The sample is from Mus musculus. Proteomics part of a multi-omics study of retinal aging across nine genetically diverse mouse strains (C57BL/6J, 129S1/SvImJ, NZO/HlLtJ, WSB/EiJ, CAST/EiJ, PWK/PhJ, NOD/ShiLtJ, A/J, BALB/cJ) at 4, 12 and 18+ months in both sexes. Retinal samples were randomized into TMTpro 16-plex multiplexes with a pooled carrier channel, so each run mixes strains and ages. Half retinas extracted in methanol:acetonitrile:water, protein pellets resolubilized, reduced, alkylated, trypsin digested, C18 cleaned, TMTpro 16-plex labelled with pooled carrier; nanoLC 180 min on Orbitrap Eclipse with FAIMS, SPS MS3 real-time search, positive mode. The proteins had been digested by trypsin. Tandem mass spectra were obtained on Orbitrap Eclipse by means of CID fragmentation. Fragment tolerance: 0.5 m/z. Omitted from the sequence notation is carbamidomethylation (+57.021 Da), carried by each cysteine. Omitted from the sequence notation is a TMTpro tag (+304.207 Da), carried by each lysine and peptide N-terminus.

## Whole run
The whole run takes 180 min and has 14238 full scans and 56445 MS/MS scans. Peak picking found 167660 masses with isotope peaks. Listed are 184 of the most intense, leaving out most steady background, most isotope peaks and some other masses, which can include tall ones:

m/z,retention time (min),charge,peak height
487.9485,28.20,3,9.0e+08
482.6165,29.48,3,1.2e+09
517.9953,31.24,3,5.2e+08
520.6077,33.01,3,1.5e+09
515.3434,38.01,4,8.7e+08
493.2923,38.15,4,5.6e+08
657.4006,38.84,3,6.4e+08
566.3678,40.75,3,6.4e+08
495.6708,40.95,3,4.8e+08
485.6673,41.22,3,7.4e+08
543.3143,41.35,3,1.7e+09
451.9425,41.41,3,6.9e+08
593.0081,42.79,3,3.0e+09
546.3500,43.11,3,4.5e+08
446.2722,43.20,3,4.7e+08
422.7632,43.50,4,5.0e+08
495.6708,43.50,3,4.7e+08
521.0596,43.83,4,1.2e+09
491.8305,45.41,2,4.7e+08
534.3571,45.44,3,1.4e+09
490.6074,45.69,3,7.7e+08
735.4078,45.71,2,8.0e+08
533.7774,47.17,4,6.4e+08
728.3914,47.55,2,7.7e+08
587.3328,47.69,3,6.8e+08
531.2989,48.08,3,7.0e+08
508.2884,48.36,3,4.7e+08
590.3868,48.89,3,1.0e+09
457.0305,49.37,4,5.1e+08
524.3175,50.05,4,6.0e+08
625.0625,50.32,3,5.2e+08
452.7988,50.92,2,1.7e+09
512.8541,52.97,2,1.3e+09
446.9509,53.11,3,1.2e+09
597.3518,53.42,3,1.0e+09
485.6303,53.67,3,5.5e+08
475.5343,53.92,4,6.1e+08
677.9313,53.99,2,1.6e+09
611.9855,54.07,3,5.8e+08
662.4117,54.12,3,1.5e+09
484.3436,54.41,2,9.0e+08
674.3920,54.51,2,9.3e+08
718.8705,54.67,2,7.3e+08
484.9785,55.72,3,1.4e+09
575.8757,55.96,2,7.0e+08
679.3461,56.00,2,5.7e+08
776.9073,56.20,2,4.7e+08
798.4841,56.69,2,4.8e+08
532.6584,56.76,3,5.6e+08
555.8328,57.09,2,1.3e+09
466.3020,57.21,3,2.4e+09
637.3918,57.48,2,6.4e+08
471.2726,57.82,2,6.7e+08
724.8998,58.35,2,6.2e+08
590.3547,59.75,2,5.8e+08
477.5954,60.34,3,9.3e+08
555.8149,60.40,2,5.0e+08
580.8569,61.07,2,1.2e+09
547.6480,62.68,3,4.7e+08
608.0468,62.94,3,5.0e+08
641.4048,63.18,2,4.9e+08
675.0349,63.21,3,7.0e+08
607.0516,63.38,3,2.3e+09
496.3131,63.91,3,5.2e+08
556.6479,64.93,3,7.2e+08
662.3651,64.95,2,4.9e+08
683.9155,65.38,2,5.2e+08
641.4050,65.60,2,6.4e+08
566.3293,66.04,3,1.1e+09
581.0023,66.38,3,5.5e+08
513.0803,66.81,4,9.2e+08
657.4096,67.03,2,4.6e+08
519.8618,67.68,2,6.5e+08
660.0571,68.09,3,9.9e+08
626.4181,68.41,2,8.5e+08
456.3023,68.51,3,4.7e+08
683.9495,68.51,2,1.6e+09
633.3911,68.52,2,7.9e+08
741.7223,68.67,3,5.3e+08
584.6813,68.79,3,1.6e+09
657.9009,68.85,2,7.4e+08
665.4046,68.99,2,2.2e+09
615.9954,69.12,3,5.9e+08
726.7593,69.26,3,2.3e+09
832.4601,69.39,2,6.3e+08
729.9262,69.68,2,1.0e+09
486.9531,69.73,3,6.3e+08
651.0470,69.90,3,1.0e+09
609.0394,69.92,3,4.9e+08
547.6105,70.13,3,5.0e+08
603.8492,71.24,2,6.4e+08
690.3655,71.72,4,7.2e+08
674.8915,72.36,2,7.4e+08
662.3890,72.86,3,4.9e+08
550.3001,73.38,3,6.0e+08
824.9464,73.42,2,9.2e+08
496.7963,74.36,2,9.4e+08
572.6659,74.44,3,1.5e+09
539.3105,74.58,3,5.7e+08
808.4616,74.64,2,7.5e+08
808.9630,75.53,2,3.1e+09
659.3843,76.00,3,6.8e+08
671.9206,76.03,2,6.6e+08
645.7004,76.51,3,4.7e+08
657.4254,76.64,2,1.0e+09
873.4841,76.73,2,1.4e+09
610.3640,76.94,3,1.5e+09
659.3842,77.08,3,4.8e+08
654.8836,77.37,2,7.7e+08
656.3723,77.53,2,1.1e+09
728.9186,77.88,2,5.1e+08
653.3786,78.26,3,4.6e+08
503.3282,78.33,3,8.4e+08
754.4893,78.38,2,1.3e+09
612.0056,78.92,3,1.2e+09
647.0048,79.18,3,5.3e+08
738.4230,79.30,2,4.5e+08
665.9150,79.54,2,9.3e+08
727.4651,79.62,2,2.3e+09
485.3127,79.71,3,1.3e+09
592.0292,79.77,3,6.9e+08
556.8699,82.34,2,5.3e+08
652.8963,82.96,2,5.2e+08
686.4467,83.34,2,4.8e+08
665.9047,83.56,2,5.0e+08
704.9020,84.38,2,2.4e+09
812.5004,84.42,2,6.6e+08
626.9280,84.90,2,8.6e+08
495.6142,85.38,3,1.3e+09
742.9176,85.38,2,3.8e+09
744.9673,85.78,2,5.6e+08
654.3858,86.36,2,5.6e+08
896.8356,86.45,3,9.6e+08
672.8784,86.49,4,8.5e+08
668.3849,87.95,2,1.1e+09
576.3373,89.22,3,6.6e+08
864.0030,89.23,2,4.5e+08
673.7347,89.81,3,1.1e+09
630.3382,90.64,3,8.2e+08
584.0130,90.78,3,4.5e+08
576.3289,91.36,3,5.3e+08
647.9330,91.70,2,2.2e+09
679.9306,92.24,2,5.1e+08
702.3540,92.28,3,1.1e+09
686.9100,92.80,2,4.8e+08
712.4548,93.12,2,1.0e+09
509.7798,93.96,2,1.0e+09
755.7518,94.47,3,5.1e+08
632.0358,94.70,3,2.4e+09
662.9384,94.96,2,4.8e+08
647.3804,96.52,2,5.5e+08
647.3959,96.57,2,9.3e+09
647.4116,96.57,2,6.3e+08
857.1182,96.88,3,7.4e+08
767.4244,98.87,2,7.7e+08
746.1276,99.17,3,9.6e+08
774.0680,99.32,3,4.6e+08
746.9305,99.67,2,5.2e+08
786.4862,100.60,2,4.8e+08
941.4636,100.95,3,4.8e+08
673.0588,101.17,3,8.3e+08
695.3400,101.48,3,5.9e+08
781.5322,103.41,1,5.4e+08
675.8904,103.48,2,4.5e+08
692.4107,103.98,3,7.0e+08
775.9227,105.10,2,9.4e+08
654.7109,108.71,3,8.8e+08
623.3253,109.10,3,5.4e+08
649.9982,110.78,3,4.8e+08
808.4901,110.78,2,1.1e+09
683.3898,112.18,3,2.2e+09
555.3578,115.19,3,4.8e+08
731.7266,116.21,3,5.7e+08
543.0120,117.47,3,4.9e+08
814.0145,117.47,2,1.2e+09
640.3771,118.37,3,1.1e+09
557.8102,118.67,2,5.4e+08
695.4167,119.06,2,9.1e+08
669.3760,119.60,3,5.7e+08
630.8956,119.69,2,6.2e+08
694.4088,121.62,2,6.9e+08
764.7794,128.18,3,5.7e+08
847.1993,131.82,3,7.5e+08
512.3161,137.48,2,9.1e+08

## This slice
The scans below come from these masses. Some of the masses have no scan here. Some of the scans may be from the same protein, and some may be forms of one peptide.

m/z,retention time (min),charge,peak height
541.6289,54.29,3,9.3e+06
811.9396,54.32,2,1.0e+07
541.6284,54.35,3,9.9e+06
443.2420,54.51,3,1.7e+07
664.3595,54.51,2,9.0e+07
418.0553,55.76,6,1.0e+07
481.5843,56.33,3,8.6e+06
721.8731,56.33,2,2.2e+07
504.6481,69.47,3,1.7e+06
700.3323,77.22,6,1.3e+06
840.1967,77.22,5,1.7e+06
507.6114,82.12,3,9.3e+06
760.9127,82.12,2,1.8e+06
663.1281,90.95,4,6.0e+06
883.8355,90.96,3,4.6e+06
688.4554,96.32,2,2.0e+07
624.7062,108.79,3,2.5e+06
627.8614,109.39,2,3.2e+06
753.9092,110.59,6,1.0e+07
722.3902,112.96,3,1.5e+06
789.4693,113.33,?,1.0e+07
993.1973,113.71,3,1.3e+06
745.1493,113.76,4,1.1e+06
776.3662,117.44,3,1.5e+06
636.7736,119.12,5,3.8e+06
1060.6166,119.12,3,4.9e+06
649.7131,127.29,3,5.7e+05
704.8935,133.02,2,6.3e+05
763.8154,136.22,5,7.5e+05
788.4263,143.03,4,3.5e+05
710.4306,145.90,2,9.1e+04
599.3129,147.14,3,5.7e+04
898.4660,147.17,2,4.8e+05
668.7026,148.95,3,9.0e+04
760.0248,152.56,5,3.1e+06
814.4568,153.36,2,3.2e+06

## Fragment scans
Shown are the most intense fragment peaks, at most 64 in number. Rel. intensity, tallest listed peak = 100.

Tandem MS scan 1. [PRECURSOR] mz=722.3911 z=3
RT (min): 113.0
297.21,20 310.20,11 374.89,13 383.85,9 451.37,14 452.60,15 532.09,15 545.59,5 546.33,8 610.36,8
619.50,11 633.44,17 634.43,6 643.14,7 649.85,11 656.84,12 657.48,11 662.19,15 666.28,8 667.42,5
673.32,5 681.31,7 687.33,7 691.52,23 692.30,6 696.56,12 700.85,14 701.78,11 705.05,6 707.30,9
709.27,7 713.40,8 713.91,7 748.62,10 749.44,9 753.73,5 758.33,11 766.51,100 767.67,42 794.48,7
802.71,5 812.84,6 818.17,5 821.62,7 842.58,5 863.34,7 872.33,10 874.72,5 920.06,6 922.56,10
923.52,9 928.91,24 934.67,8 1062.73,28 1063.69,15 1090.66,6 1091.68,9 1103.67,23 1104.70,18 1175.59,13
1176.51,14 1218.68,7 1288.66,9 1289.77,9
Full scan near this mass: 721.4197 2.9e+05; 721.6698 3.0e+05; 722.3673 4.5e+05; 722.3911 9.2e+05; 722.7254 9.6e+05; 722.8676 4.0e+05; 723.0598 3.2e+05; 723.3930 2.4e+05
Fragment assignments:
| m/z | ion |
|---|---|
| 310.20 | y2 |
| 383.85 | b4++ |
| 633.44 | y5 |
| 634.43 | y5 13C |
| 766.51 | b4 |
| 767.67 | b4 13C |
| 821.62 | y7 |
| 872.33 | b14++ |
| 928.91 | b15++ |
| 934.67 | b6 |
| 1062.73 | b7 |
| 1063.69 | b7 13C |
| 1103.67 | y10 |
| 1104.70 | y10 13C |
Candidate sequences:
#1 FQSVPAQPGQTSPLLQY [99%]

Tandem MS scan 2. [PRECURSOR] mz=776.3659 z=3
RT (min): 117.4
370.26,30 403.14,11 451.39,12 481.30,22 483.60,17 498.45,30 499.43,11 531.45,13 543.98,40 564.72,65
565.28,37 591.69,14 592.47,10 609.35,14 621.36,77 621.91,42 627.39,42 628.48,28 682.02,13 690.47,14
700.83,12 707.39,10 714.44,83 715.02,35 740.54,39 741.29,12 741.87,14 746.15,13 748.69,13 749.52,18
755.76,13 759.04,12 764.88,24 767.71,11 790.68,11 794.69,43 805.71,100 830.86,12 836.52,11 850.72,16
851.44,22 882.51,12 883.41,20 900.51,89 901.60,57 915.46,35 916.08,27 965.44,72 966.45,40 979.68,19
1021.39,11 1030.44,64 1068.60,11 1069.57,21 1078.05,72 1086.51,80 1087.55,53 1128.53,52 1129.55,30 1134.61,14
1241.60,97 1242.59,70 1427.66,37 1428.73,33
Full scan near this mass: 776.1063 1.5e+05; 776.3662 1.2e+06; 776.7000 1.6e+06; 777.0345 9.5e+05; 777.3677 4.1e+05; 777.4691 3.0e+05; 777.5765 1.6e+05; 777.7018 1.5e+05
Fragment assignments:
| m/z | ion |
|---|---|
| 370.26 | y3 |
| 481.30 | y4-NH3 |
| 498.45 | y4 |
| 499.43 | y4 13C |
| 543.98 | y8++ |
| 609.35 | y5-H2O |
| 621.36 | b8++ |
| 627.39 | y5 |
| 682.02 | y10++ |
| 707.39 | b4 |
| 714.44 | b9++ |
| 740.54 | y6 |
| 794.69 | b10++ |
| 836.52 | b5 |
| 882.51 | y7-H2O |
| 883.41 | y7-NH3 |
| 900.51 | y7 |
| 901.60 | y7 13C |
| 915.46 | b12++ |
| 965.44 | b6 |
| 966.45 | b6 13C |
| 979.68 | b13++ |
| 1030.44 | b14++ |
| 1086.51 | y8 or b15++ |
| 1128.53 | b7 |
| 1129.55 | b7 13C |
| 1241.60 | b8 |
| 1242.59 | b8 13C |
| 1427.66 | b9 |
| 1428.73 | b9 13C |
Candidate sequences:
#1 GETDEEYLWCIEQTLH [99%]

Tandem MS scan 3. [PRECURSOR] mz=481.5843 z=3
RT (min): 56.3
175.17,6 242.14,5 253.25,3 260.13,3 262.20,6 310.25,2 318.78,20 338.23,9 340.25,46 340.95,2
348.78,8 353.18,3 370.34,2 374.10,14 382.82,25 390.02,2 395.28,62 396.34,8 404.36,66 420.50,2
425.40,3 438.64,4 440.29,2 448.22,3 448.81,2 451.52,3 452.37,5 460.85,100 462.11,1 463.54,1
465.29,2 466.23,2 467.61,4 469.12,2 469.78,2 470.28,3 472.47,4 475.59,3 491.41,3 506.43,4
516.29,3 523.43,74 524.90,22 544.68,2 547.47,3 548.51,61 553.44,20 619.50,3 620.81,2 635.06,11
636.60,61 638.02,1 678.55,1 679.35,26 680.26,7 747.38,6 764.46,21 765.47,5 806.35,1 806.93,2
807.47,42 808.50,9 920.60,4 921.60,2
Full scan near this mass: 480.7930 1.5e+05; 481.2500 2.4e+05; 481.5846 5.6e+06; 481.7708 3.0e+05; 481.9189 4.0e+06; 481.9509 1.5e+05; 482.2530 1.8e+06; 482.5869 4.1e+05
Fragment assignments:
| m/z | ion |
|---|---|
| 175.17 | y1 |
| 262.20 | y4++ |
| 318.78 | y5++ |
| 338.23 | y2 |
| 340.25 | b4++ |
| 382.82 | y6++ |
| 395.28 | y3 |
| 396.34 | y3 13C |
| 404.36 | b5++ |
| 448.22 | y7++ |
| 460.85 | b6++ |
| 491.41 | b2 |
| 523.43 | y4 |
| 524.90 | b7++ |
| 548.51 | b3 |
| 553.44 | b8++ |
| 635.06 | b9++ |
| 636.60 | y5 |
| 679.35 | b4 |
| 680.26 | b4 13C |
| 764.46 | y6 |
| 765.47 | y6 13C |
| 807.47 | b5 |
| 808.50 | b5 13C |
| 920.60 | b6 |
| 921.60 | b6 13C |
Candidate sequences:
#1 DAGMQLQGYR [99%]

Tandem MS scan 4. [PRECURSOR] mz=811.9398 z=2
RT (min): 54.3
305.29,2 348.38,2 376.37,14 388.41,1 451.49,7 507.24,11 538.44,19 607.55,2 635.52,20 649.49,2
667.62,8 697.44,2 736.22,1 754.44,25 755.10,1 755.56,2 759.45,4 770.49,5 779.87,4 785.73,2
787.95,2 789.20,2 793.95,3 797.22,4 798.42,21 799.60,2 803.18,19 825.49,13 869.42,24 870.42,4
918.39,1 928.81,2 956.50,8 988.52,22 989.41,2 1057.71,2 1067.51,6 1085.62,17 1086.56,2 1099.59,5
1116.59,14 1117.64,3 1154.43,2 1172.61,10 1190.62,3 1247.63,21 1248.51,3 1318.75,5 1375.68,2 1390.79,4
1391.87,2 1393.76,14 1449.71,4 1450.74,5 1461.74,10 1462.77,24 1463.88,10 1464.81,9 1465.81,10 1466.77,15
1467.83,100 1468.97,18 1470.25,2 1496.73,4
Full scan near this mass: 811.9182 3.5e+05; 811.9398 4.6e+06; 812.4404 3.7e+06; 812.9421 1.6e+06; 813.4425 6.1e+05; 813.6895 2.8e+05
Fragment assignments:
| m/z | ion |
|---|---|
| 348.38 | a1 |
| 376.37 | b1 |
| 451.49 | y1 |
| 507.24 | b2 |
| 538.44 | y2 |
| 635.52 | b3 |
| 649.49 | y3-H2O |
| 754.44 | y4 |
| 770.49 | a4 |
| 798.42 | b4 |
| 799.60 | b4 13C |
| 803.18 | parent-H2O++ |
| 825.49 | y5 |
| 869.42 | b5 |
| 870.42 | b5 13C |
| 956.50 | b6 |
| 988.52 | y6 |
| 989.41 | y6 13C |
| 1067.51 | b7-H2O |
| 1085.62 | b7 |
| 1086.56 | b7 13C |
| 1099.59 | y7-NH3 |
| 1116.59 | y7 |
| 1117.64 | y7 13C |
| 1172.61 | b8 |
| 1247.63 | y8 |
| 1248.51 | y8 13C |
Candidate sequences:
#1 AMQYASESK [99%]

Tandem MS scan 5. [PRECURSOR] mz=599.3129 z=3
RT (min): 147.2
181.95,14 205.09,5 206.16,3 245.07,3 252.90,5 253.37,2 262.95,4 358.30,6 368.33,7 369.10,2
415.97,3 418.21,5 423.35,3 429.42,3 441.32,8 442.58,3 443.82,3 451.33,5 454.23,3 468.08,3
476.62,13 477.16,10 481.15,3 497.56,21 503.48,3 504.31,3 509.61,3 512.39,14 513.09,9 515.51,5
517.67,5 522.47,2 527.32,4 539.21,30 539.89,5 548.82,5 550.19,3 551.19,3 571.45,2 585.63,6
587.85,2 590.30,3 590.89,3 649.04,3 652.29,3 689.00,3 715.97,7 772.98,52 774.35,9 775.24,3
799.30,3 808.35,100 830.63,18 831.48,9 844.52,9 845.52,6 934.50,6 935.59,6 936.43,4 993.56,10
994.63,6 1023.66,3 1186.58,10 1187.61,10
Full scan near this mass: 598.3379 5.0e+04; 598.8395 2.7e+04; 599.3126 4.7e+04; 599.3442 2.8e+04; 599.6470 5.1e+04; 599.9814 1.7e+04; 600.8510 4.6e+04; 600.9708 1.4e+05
Fragment assignments:
| m/z | ion |
|---|---|
| 181.95 | y1 |
| 252.90 | y2 |
| 418.21 | b1 |
| 476.62 | b6++ |
| 512.39 | b7++ |
| 513.09 | y4 |
| 652.29 | b3 |
| 808.35 | b12++ |
| 844.52 | y7 |
| 845.52 | y7 13C |
| 1186.58 | b8 |
| 1187.61 | b8 13C |
Candidate sequences:
#1 LSFDNAAYPFLAY [99%]

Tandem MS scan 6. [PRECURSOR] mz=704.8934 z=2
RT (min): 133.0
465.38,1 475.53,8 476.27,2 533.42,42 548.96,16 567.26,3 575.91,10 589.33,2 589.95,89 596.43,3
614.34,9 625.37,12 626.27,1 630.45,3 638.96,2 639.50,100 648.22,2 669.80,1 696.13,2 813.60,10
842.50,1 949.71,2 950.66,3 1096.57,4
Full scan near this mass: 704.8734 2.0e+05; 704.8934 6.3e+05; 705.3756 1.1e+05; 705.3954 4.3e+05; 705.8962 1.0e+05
Fragment assignments:
| m/z | ion |
|---|---|
| 533.42 | b6++ |
| 567.26 | b2 |
| 589.95 | b7++ |
| 596.43 | y5 |
| 630.45 | b8-H2O++ |
| 639.50 | b8++ |
| 813.60 | b4 |
| 950.66 | b5 |
Candidate sequences:
#1 FDFVHDLVL [99%]

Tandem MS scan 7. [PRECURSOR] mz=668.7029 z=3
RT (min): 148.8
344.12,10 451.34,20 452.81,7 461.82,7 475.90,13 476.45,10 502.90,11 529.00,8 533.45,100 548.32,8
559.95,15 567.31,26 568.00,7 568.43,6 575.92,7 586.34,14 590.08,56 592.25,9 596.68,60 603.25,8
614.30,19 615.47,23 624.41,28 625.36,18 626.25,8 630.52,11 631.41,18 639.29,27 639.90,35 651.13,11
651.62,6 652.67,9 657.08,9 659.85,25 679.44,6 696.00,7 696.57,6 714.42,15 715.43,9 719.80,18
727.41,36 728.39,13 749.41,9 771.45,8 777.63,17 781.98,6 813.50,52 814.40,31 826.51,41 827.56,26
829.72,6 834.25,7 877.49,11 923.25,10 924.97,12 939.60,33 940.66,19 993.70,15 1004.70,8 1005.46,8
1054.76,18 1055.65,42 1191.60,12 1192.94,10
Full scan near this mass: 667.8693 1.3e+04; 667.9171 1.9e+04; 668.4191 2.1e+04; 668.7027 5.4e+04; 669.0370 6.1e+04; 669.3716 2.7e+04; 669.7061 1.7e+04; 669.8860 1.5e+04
Compared with scan 6, the neutral mass is about 595.31 Da heavier. Recurring here: that scan's b2, b4, b6++, b7++ and b8++. Moved by the same mass: that scan's y5 to 1191.60 (y9 here).
Fragment assignments:
| m/z | ion |
|---|---|
| 451.34 | y3 |
| 475.90 | b5++ |
| 533.45 | b6++ |
| 567.31 | b2 |
| 590.08 | b7++ |
| 596.68 | y9++ |
| 614.30 | y4 |
| 630.52 | b8-H2O++ |
| 639.29 | b8++ |
| 696.00 | b9++ |
| 714.42 | b3 |
| 715.43 | b3 13C |
| 727.41 | y5 |
| 728.39 | y5 13C |
| 777.63 | b10++ |
| 813.50 | b4 |
| 814.40 | b4 13C |
| 826.51 | y6 |
| 827.56 | y6 13C |
| 834.25 | b11++ |
| 939.60 | y7 |
| 940.66 | y7 13C |
| 1054.76 | y8 |
| 1191.60 | y9 |
Candidate sequences:
#1 FDFVHDLVLYLYR [99%]

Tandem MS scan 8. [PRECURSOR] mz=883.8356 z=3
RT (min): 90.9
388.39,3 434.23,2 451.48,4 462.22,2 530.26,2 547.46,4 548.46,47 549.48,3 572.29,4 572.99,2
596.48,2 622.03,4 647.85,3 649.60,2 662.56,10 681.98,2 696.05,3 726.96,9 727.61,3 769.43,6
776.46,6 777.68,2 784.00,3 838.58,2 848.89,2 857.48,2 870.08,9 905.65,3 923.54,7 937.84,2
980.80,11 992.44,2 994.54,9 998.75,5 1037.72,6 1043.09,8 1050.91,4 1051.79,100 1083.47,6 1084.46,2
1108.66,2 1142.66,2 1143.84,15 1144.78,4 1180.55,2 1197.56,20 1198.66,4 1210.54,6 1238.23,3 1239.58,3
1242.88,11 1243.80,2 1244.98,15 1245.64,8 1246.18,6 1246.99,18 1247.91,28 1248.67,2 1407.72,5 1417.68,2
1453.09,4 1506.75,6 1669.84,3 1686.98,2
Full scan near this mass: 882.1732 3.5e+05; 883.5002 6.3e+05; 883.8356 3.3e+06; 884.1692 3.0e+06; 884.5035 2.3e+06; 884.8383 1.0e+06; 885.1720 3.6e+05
Fragment assignments:
| m/z | ion |
|---|---|
| 434.23 | b1 |
| 451.48 | y1 |
| 547.46 | b2 |
| 548.46 | y2 |
| 549.48 | y2 13C |
| 622.03 | y5++ |
| 647.85 | b8++ |
| 662.56 | b3 |
| 726.96 | y7++ |
| 776.46 | b4 |
| 784.00 | y8++ |
| 923.54 | b5 |
| 937.84 | y10++ |
| 980.80 | y3 |
| 994.54 | y11++ |
| 1051.79 | b12++ |
| 1083.47 | b6 |
| 1084.46 | b6 13C |
| 1108.66 | y13++ |
| 1143.84 | y4 |
| 1144.78 | y4 13C |
| 1197.56 | b7 |
| 1198.66 | b7 13C |
| 1242.88 | y5 |
| 1243.80 | y5 13C |
| 1407.72 | b9 |
| 1453.09 | y7 |
| 1506.75 | b10 |
| 1669.84 | b11 |
Candidate sequences:
#1 ELDNFCNPIVYKPK [99%]

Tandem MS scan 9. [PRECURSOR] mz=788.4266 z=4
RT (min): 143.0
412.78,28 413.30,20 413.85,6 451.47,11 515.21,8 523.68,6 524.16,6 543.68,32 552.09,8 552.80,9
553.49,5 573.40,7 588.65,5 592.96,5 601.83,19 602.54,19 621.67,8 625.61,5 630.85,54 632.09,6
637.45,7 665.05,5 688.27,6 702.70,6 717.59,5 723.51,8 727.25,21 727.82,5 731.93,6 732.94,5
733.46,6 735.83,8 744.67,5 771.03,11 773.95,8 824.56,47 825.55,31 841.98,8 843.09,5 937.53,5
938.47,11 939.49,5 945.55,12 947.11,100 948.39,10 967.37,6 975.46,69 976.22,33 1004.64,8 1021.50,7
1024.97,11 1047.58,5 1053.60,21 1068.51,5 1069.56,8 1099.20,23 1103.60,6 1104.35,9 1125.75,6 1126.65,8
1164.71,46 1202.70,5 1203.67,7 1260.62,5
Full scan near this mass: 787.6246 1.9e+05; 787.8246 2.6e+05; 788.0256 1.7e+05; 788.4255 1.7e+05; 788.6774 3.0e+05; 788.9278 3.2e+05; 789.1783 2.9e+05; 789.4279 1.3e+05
Fragment assignments:
| m/z | ion |
|---|---|
| 412.78 | y4++ |
| 451.47 | y1 |
| 601.83 | b8++ |
| 637.45 | y8++ |
| 735.83 | b11++ |
| 824.56 | y4 |
| 825.55 | y4 13C |
| 945.55 | b5 |
| 975.46 | y15++ |
| 1024.97 | y16++ |
| 1126.65 | y7 |
| 1202.70 | b8 |
Candidate sequences:
#1 GYYEQTGVGPLPVVLFNGMPFEK [90%]

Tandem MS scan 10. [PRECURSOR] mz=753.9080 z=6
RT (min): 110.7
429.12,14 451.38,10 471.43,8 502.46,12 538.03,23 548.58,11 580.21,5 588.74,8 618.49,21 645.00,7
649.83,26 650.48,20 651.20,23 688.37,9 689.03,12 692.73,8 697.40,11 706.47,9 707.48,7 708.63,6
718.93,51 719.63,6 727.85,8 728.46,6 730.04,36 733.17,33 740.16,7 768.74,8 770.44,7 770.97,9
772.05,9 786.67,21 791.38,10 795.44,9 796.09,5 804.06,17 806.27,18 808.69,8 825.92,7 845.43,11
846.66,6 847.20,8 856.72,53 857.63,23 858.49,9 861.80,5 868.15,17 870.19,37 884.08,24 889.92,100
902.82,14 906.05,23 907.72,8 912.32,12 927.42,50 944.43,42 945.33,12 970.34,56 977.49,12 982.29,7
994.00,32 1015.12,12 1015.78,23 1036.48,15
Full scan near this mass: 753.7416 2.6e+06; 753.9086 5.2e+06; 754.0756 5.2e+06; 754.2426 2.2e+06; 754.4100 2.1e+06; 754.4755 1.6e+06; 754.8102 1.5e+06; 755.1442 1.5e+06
Fragment assignments:
| m/z | ion |
|---|---|
| 645.00 | y9++ |
| 649.83 | b8++ |
| 706.47 | b9++ |
| 770.44 | b10++ |
| 804.06 | y19+++ |
| 856.72 | y8 |
| 857.63 | y8 13C |
| 870.19 | b12++ |
| 889.92 | y21+++ |
| 927.42 | y22+++ |
| 1036.48 | y25+++ |
Candidate sequences:
#1 LHDEEIQELQAQIQEQHVQIDVDVSKPDLTAALR at M+1 [70%]

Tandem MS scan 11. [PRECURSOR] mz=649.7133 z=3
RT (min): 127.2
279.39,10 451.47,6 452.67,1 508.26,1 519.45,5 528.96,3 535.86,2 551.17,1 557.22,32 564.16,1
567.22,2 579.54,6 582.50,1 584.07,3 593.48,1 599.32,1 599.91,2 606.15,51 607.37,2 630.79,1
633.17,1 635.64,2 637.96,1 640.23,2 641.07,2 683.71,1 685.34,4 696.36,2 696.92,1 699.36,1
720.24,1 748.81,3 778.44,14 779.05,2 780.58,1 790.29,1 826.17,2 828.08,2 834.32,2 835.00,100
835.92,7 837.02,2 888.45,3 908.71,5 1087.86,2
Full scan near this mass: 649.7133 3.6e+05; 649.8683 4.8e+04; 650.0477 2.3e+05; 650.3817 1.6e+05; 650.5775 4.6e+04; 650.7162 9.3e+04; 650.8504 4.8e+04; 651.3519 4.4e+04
Fragment assignments:
| m/z | ion |
|---|---|
| 279.39 | y2 |
| 528.96 | b4++ |
| 579.54 | b5++ |
| 685.34 | b7++ |
| 778.44 | b8++ |
| 826.17 | b9-H2O++ |
| 835.00 | b9++ |
| 908.71 | b10++ |
Candidate sequences:
#1 KVGYTPDWIFL [99%]

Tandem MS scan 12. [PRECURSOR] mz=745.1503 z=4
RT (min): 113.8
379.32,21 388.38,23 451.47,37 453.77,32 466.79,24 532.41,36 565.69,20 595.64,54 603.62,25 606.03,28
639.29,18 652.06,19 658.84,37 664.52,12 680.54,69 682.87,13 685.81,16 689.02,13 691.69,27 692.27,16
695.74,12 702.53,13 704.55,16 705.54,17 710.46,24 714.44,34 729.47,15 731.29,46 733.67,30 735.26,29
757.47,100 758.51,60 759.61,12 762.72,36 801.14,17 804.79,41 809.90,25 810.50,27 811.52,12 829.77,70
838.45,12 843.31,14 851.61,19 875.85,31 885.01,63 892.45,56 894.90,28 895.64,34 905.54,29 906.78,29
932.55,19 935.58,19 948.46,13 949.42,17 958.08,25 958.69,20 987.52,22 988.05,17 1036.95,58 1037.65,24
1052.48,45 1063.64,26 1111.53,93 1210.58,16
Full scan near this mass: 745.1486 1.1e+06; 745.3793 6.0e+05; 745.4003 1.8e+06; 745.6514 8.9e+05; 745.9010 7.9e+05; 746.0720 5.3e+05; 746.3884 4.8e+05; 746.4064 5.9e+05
Fragment assignments:
| m/z | ion |
|---|---|
| 595.64 | y7++ |
| 652.06 | y8++ |
| 731.29 | y10++ |
| 757.47 | y6 |
| 758.51 | y6 13C |
| 762.72 | b4 |
| 801.14 | b11-H2O++ |
| 804.79 | y11++ |
| 829.77 | b12-H2O++ |
| 875.85 | b5 |
| 958.08 | y13++ |
| 1052.48 | y15++ |
| 1063.64 | b7 |
| 1111.53 | b14++ |
Candidate sequences:
#1 ITDQIGMFCFTGLKPEQVER [99%]

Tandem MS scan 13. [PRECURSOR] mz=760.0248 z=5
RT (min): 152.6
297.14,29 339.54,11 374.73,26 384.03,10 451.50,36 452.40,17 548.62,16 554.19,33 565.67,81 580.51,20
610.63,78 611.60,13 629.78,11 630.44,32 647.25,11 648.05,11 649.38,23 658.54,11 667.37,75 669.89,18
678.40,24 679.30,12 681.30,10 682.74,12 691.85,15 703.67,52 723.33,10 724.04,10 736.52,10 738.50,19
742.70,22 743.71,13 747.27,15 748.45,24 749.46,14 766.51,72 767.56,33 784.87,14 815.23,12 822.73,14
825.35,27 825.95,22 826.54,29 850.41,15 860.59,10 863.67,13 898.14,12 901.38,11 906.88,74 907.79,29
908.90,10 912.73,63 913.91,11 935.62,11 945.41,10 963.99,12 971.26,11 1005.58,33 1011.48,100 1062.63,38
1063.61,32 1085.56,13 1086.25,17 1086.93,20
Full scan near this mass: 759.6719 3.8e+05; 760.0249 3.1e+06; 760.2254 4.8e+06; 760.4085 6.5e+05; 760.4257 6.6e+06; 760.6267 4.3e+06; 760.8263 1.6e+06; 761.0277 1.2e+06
Fragment assignments:
| m/z | ion |
|---|---|
| 451.50 | y1 |
| 554.19 | y7++ |
| 565.67 | y2 |
| 580.51 | b2 or b8++ |
| 610.63 | y8++ |
| 649.38 | b3-H2O |
| 667.37 | b3 |
| 678.40 | y3 |
| 679.30 | y3 13C |
| 748.45 | b4-H2O |
| 749.46 | b4-H2O 13C |
| 766.51 | b4 |
| 767.56 | b4 13C |
| 863.67 | y5 or b5 |
| 971.26 | y14++ |
| 1062.63 | b7 |
| 1063.61 | b7 13C |
Candidate sequences:
#1 FQSVPAQPGQTSPLLQYFGILLDQGQLNK [99%]

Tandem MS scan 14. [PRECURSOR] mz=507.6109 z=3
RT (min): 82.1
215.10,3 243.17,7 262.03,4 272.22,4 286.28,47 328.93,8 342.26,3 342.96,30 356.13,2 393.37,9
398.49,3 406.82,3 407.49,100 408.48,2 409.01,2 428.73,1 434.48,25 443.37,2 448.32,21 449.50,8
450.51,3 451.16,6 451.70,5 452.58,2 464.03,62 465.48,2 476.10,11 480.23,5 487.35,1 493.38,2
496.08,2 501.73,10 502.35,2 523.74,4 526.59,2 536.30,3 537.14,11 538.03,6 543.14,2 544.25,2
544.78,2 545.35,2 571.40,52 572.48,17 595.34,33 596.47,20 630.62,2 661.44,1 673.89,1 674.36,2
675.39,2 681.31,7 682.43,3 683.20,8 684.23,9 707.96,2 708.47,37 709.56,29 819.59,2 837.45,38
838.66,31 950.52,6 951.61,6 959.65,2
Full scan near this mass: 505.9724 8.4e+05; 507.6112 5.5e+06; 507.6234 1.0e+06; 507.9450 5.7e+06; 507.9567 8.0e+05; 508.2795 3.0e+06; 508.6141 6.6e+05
Fragment assignments:
| m/z | ion |
|---|---|
| 286.28 | b2++ |
| 342.96 | b3++ |
| 407.49 | b4++ |
| 434.48 | b1 |
| 448.32 | y3 |
| 449.50 | y3 13C |
| 464.03 | b5++ |
| 476.10 | y7++ |
| 501.73 | parent-H2O+++ |
| 537.14 | b6++ |
| 571.40 | b2 |
| 572.48 | b2 13C |
| 595.34 | y4 |
| 630.62 | b7++ |
| 708.47 | y5 |
| 837.45 | y6 |
| 950.52 | y7 |
Candidate sequences:
#1 EHLELFWSR [99%]

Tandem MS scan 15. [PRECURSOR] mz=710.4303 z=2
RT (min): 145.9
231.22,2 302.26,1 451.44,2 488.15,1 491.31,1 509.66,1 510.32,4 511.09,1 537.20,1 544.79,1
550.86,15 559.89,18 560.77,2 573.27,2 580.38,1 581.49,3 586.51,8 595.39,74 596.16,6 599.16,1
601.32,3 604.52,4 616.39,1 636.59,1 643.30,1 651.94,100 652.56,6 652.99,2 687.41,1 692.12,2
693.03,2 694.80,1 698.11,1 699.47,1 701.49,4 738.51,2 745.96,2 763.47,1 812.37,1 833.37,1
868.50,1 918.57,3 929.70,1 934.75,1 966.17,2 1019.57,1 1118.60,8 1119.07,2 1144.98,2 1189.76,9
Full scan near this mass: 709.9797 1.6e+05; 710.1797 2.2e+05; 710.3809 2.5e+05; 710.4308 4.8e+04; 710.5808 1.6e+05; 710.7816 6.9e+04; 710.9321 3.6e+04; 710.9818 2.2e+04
Fragment assignments:
| m/z | ion |
|---|---|
| 586.51 | b2-H2O |
| 604.52 | b2 |
| 701.49 | parent-H2O++ |
| 918.57 | b5 |
| 1118.60 | b7 |
| 1189.76 | b8 |
Candidate sequences:
#1 WISLNTVALV [90%]

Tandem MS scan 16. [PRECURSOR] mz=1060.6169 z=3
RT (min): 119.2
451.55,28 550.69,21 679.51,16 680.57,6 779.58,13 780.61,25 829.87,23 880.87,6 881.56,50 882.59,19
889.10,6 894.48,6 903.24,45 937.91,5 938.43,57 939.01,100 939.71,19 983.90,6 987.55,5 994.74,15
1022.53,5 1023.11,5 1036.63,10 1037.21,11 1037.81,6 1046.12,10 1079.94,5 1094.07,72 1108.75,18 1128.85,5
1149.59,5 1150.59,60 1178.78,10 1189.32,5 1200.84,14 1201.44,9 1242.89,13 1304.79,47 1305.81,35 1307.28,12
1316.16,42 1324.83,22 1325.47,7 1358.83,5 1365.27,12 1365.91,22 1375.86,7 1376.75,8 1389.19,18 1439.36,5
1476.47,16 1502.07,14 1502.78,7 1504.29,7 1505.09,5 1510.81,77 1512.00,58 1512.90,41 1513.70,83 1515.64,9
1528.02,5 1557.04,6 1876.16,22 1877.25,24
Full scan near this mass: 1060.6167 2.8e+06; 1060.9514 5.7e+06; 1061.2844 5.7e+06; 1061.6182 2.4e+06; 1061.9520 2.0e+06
Fragment assignments:
| m/z | ion |
|---|---|
| 451.55 | y1 |
| 550.69 | y2 |
| 679.51 | y3 |
| 680.57 | y3 13C |
| 780.61 | y4 |
| 829.87 | b13++ |
| 881.56 | y5 |
| 882.59 | y5 13C |
| 903.24 | b14++ |
| 939.01 | b15++ |
| 987.55 | b16++ |
| 994.74 | y6 |
| 1036.63 | b17++ |
| 1094.07 | b18++ |
| 1108.75 | y7 |
| 1150.59 | b19++ |
| 1200.84 | b20++ |
| 1304.79 | y9 |
| 1305.81 | y9 13C |
| 1316.16 | b22++ |
| 1365.27 | b23++ |
| 1375.86 | y10 |
| 1389.19 | y23++ |
| 1557.04 | b12 |
| 1876.16 | b15 |
| 1877.25 | b15 13C |
Candidate sequences:
#1 VETGILRPGMVVTFAPVNITTEVK [99%]

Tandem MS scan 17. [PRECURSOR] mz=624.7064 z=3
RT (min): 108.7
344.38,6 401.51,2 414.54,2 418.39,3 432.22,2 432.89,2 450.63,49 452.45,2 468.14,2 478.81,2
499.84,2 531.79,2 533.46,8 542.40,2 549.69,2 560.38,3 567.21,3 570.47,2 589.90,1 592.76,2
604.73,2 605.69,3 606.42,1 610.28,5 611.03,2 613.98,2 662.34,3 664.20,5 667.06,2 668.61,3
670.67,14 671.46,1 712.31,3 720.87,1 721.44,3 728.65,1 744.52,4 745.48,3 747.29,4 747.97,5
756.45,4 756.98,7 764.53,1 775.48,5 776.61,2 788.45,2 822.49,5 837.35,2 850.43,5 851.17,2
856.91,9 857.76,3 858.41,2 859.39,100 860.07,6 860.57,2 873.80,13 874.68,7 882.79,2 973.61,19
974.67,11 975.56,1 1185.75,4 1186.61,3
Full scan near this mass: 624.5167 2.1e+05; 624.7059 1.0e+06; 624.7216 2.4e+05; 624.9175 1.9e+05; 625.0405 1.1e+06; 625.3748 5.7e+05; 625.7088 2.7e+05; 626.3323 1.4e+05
Fragment assignments:
| m/z | ion |
|---|---|
| 418.39 | b1 |
| 450.63 | b5++ |
| 533.46 | y4 |
| 549.69 | b7++ |
| 662.34 | y5 |
| 670.67 | b9++ |
| 775.48 | y6 |
| 776.61 | y6 13C |
| 973.61 | y8 |
| 974.67 | y8 13C |
| 1185.75 | y10 |
| 1186.61 | y10 13C |
Candidate sequences:
#1 LLRPDVVLETAWR [99%]

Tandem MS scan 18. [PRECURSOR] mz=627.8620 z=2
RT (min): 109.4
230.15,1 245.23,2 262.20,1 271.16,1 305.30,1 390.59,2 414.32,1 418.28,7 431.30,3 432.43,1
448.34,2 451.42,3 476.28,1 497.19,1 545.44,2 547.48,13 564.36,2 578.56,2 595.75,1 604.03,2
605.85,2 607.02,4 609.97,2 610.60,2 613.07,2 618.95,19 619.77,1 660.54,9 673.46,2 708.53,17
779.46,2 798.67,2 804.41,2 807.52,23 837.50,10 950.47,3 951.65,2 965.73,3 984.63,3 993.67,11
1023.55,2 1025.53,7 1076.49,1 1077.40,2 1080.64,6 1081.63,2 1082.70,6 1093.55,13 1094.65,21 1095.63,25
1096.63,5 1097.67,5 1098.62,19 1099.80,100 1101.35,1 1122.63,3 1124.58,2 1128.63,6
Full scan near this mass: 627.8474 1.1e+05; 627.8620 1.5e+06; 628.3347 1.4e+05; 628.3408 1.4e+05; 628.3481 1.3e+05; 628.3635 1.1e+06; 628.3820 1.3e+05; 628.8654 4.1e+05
Against scan 14, the neutral mass is about 266.10 Da lighter. Shared peaks include scan 14's y3, y5 and y6.
Fragment assignments:
| m/z | ion |
|---|---|
| 245.23 | y2-NH3 |
| 262.20 | y2 |
| 418.28 | b1 |
| 431.30 | y3-NH3 |
| 448.34 | y3 |
| 547.48 | b2 |
| 618.95 | parent-H2O++ |
| 660.54 | b3 |
| 708.53 | y5 |
| 807.52 | b4 |
| 837.50 | y6 |
| 965.73 | a5 |
| 993.67 | b5 |
| 1080.64 | b6 |
| 1081.63 | b6 13C |
Candidate sequences:
#1 LELFWSR [99%]

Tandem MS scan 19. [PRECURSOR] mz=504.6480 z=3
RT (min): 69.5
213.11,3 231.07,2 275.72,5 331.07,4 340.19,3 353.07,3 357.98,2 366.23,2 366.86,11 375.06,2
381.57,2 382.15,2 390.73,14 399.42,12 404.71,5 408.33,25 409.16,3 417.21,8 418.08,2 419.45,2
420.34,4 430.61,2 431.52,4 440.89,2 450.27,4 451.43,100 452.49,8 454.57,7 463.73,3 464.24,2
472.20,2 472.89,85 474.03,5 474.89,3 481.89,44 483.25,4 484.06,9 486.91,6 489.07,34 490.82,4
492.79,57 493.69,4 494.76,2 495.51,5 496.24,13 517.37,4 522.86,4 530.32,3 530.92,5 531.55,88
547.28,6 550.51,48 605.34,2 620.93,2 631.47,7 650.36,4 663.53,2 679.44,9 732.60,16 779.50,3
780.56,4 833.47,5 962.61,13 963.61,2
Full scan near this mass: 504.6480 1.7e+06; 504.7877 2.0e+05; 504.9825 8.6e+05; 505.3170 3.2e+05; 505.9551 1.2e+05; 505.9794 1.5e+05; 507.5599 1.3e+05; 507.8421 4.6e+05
Relative to scan 16, this peptide measures about 1667.91 Da lighter. The peaks in common include that scan's y1, y2, y3 and y4. Moved by the same mass, divided by the ion's charge: scan 16's b20++ to 366.86 (b4++ here), b22++ to 481.89 (b6++ here), b23++ to 531.55 (b7++ here).
Fragment assignments:
| m/z | ion |
|---|---|
| 275.72 | y2++ |
| 366.86 | b4++ |
| 390.73 | y4++ |
| 408.33 | b5-H2O++ |
| 451.43 | y1 |
| 452.49 | y1 13C |
| 472.89 | b6-H2O++ |
| 481.89 | b6++ |
| 489.07 | y6-H2O++ |
| 531.55 | b7++ |
| 550.51 | y2 |
| 631.47 | b3 |
| 679.44 | y3 |
| 732.60 | b4 |
| 780.56 | y4 |
| 962.61 | b6 |
| 963.61 | b6 13C |
Candidate sequences:
#1 VNITTEVK [99%]

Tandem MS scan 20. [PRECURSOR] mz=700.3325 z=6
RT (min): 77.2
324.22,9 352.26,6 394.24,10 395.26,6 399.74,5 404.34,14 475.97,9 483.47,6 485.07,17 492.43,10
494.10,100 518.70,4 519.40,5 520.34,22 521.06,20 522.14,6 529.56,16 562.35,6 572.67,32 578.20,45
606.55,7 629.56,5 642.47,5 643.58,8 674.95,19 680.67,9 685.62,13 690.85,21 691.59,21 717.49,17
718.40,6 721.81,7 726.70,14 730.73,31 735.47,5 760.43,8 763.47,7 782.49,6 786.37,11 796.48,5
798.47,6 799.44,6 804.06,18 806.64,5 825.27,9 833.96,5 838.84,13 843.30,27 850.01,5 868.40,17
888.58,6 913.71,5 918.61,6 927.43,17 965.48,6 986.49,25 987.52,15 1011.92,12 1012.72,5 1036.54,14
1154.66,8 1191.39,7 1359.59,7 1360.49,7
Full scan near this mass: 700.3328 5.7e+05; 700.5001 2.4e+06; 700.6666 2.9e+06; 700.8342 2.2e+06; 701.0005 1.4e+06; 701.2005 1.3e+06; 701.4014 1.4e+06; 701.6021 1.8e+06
Fragment assignments:
| m/z | ion |
|---|---|
| 352.26 | y6++ |
| 404.34 | b1 |
| 483.47 | b2-H2O |
| 494.10 | y9++ or b7++ |
| 519.40 | y4 |
| 529.56 | y10++ or b8++ |
| 572.67 | b3 or b9++ |
| 578.20 | y11++ |
| 642.47 | y12++ |
| 690.85 | y13++ |
| 726.70 | y14++ |
| 730.73 | b12++ |
| 760.43 | y7 |
| 798.47 | b5 |
| 806.64 | y15++ |
| 850.01 | y16++ |
| 986.49 | y9 or b7 |
| 1011.92 | y19++ |
| 1154.66 | y11 |
Candidate sequences:
#1 VPAPESTASDEAPGAPAPPEPPESCAPEPAPEGPSQSER [90%]

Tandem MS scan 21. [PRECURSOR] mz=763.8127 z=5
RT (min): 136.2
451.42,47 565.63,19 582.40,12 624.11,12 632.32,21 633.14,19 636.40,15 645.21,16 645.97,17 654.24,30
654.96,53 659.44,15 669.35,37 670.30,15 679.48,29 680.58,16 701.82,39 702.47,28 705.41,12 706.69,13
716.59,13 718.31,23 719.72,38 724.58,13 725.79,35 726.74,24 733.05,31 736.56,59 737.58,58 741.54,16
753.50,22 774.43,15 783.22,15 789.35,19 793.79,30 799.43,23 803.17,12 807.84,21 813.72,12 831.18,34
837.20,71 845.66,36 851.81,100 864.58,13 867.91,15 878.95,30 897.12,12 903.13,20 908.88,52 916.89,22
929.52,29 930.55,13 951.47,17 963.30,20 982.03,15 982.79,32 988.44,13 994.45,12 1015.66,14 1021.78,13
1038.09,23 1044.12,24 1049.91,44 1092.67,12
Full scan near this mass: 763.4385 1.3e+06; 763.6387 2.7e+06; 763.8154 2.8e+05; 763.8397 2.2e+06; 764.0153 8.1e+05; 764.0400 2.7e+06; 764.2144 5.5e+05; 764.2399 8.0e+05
Fragment assignments:
| m/z | ion |
|---|---|
| 451.42 | y1 |
| 582.40 | b2 |
| 669.35 | b3 |
| 670.30 | b3 13C |
| 679.48 | y3 |
| 680.58 | y3 13C |
| 736.56 | y4 |
| 837.20 | y17+++ |
| 908.88 | y19+++ |
| 929.52 | b5 |
| 930.55 | b5 13C |
| 1092.67 | b6 |
Candidate sequences:
#1 NYSPYYNTIDDLKDQIVDLTVGNNK [99%]

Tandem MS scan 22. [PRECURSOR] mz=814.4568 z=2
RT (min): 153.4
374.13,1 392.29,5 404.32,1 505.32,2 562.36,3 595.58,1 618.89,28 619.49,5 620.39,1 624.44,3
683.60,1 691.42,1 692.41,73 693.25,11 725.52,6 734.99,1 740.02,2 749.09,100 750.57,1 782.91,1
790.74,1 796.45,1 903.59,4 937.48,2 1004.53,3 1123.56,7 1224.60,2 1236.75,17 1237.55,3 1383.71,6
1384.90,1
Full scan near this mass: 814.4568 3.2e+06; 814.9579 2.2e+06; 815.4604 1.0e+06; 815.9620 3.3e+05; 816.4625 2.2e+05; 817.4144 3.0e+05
Fragment assignments:
| m/z | ion |
|---|---|
| 392.29 | y3 |
| 404.32 | b1 |
| 505.32 | y4 |
| 624.44 | b3 |
| 725.52 | b4 |
| 903.59 | y7 |
| 937.48 | b6 |
| 1004.53 | y8 |
| 1123.56 | b7 |
| 1236.75 | b8 |
| 1383.71 | b9 |
| 1384.90 | b9 13C |
Candidate sequences:
#1 VGYTPDWIFLL [90%]

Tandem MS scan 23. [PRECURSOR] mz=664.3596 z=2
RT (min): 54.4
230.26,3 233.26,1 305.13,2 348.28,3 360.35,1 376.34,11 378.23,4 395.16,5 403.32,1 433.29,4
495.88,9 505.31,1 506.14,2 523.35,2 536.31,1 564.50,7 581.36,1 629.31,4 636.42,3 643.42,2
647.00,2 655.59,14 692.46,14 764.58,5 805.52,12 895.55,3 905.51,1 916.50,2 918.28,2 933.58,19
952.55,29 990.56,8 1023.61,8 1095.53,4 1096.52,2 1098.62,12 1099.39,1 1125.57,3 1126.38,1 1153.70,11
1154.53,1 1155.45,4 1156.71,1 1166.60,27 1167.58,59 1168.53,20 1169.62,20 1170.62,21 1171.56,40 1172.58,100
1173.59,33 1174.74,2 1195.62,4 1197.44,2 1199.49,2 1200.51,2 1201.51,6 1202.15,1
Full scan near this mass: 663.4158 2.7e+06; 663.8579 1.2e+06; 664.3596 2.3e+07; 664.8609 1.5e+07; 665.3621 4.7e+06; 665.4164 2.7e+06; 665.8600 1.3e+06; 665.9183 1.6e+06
Against scan 3, the neutral mass is about 115.03 Da lighter. Recurring here: that scan's y3, y4, y5 and y6. Moved by the same mass: scan 3's b2 to 376.34 (b1 here), b3 to 433.29 (b2 here), b4 to 564.50 (b3 here), b5 to 692.46 (b4 here), b6 to 805.52 (b5 here).
Fragment assignments:
| m/z | ion |
|---|---|
| 348.28 | a1 |
| 376.34 | b1 |
| 378.23 | y3-NH3 |
| 395.16 | y3 |
| 433.29 | b2 |
| 523.35 | y4 |
| 564.50 | b3 |
| 636.42 | y5 |
| 655.59 | parent-H2O++ |
| 692.46 | b4 |
| 764.58 | y6 |
| 805.52 | b5 |
| 895.55 | y7 |
| 933.58 | b6 |
| 952.55 | y8 |
| 990.56 | b7 |
| 1153.70 | b8 |
| 1154.53 | b8 13C |
Candidate sequences:
#1 AGMQLQGYR [99%]

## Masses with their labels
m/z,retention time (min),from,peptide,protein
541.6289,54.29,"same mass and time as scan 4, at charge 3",AMQYASESK,Cltc
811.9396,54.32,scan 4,AMQYASESK,Cltc
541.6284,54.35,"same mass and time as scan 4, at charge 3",AMQYASESK,Cltc
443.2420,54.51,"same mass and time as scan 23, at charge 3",AGMQLQGYR,Got2
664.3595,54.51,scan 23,AGMQLQGYR,Got2
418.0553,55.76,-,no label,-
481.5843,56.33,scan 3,DAGMQLQGYR,Got2
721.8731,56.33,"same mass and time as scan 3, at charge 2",DAGMQLQGYR,Got2
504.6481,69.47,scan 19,VNITTEVK,Eef1a2
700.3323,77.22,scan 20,VPAPESTASDEAPGAPAPPEPPESCAPEPAPEGPSQSER,Mxra7
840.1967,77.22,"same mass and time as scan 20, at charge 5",VPAPESTASDEAPGAPAPPEPPESCAPEPAPEGPSQSER,Mxra7
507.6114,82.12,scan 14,EHLELFWSR,Cltc
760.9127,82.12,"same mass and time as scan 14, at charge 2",EHLELFWSR,Cltc
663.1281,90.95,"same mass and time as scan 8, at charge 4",ELDNFCNPIVYKPK,Hspa4l
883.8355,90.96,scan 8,ELDNFCNPIVYKPK,Hspa4l
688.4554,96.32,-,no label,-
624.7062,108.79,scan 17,LLRPDVVLETAWR,Cltc
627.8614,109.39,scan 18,LELFWSR,Cltc
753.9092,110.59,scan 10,LHDEEIQELQAQIQEQHVQIDVDVSKPDLTAALR at M+1 (uncertain),"Vim, if the peptide is right"
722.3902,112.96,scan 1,FQSVPAQPGQTSPLLQY,Cltc
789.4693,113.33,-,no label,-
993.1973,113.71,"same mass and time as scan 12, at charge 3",ITDQIGMFCFTGLKPEQVER,Got2
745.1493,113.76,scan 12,ITDQIGMFCFTGLKPEQVER,Got2
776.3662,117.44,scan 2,GETDEEYLWCIEQTLH,Ahcy
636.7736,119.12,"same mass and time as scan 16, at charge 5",VETGILRPGMVVTFAPVNITTEVK,Eef1a2
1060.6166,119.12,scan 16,VETGILRPGMVVTFAPVNITTEVK,Eef1a2
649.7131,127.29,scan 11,KVGYTPDWIFL,Cltc
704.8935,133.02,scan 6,FDFVHDLVL,Cltc
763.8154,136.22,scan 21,NYSPYYNTIDDLKDQIVDLTVGNNK,"KRT9 of Homo sapiens (or a close relative), a contaminant"
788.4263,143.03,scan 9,GYYEQTGVGPLPVVLFNGMPFEK,Uggt1
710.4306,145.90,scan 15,WISLNTVALV,Cltc
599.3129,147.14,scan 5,LSFDNAAYPFLAY,Tfrc
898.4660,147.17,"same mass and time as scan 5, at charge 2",LSFDNAAYPFLAY,Tfrc
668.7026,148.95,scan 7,FDFVHDLVLYLYR,Cltc
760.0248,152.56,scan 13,FQSVPAQPGQTSPLLQYFGILLDQGQLNK,Cltc
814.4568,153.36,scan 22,VGYTPDWIFLL,Cltc

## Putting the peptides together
- Scans 1, 4, 6, 7, 11, 13, 14, 15, 17, 18 and 22: 11 peptides of Clathrin heavy chain 1 (Cltc, Q68FD5). These scans cover residues 113-122, 401-429, 507-518, 781-793, 1334-1342, 1537-1545 and 1576-1588 of its 1675 residues.
- Scans 3, 12 and 23: 3 peptides of Aspartate aminotransferase, mitochondrial (Got2, P05202). These scans cover residues 171-180 and 374-393 of its 430 residues.
- Scans 16 and 19: 2 peptides of Elongation factor 1-alpha 2 (Eef1a2, P62631). These scans cover residues 267-290 of its 463 residues.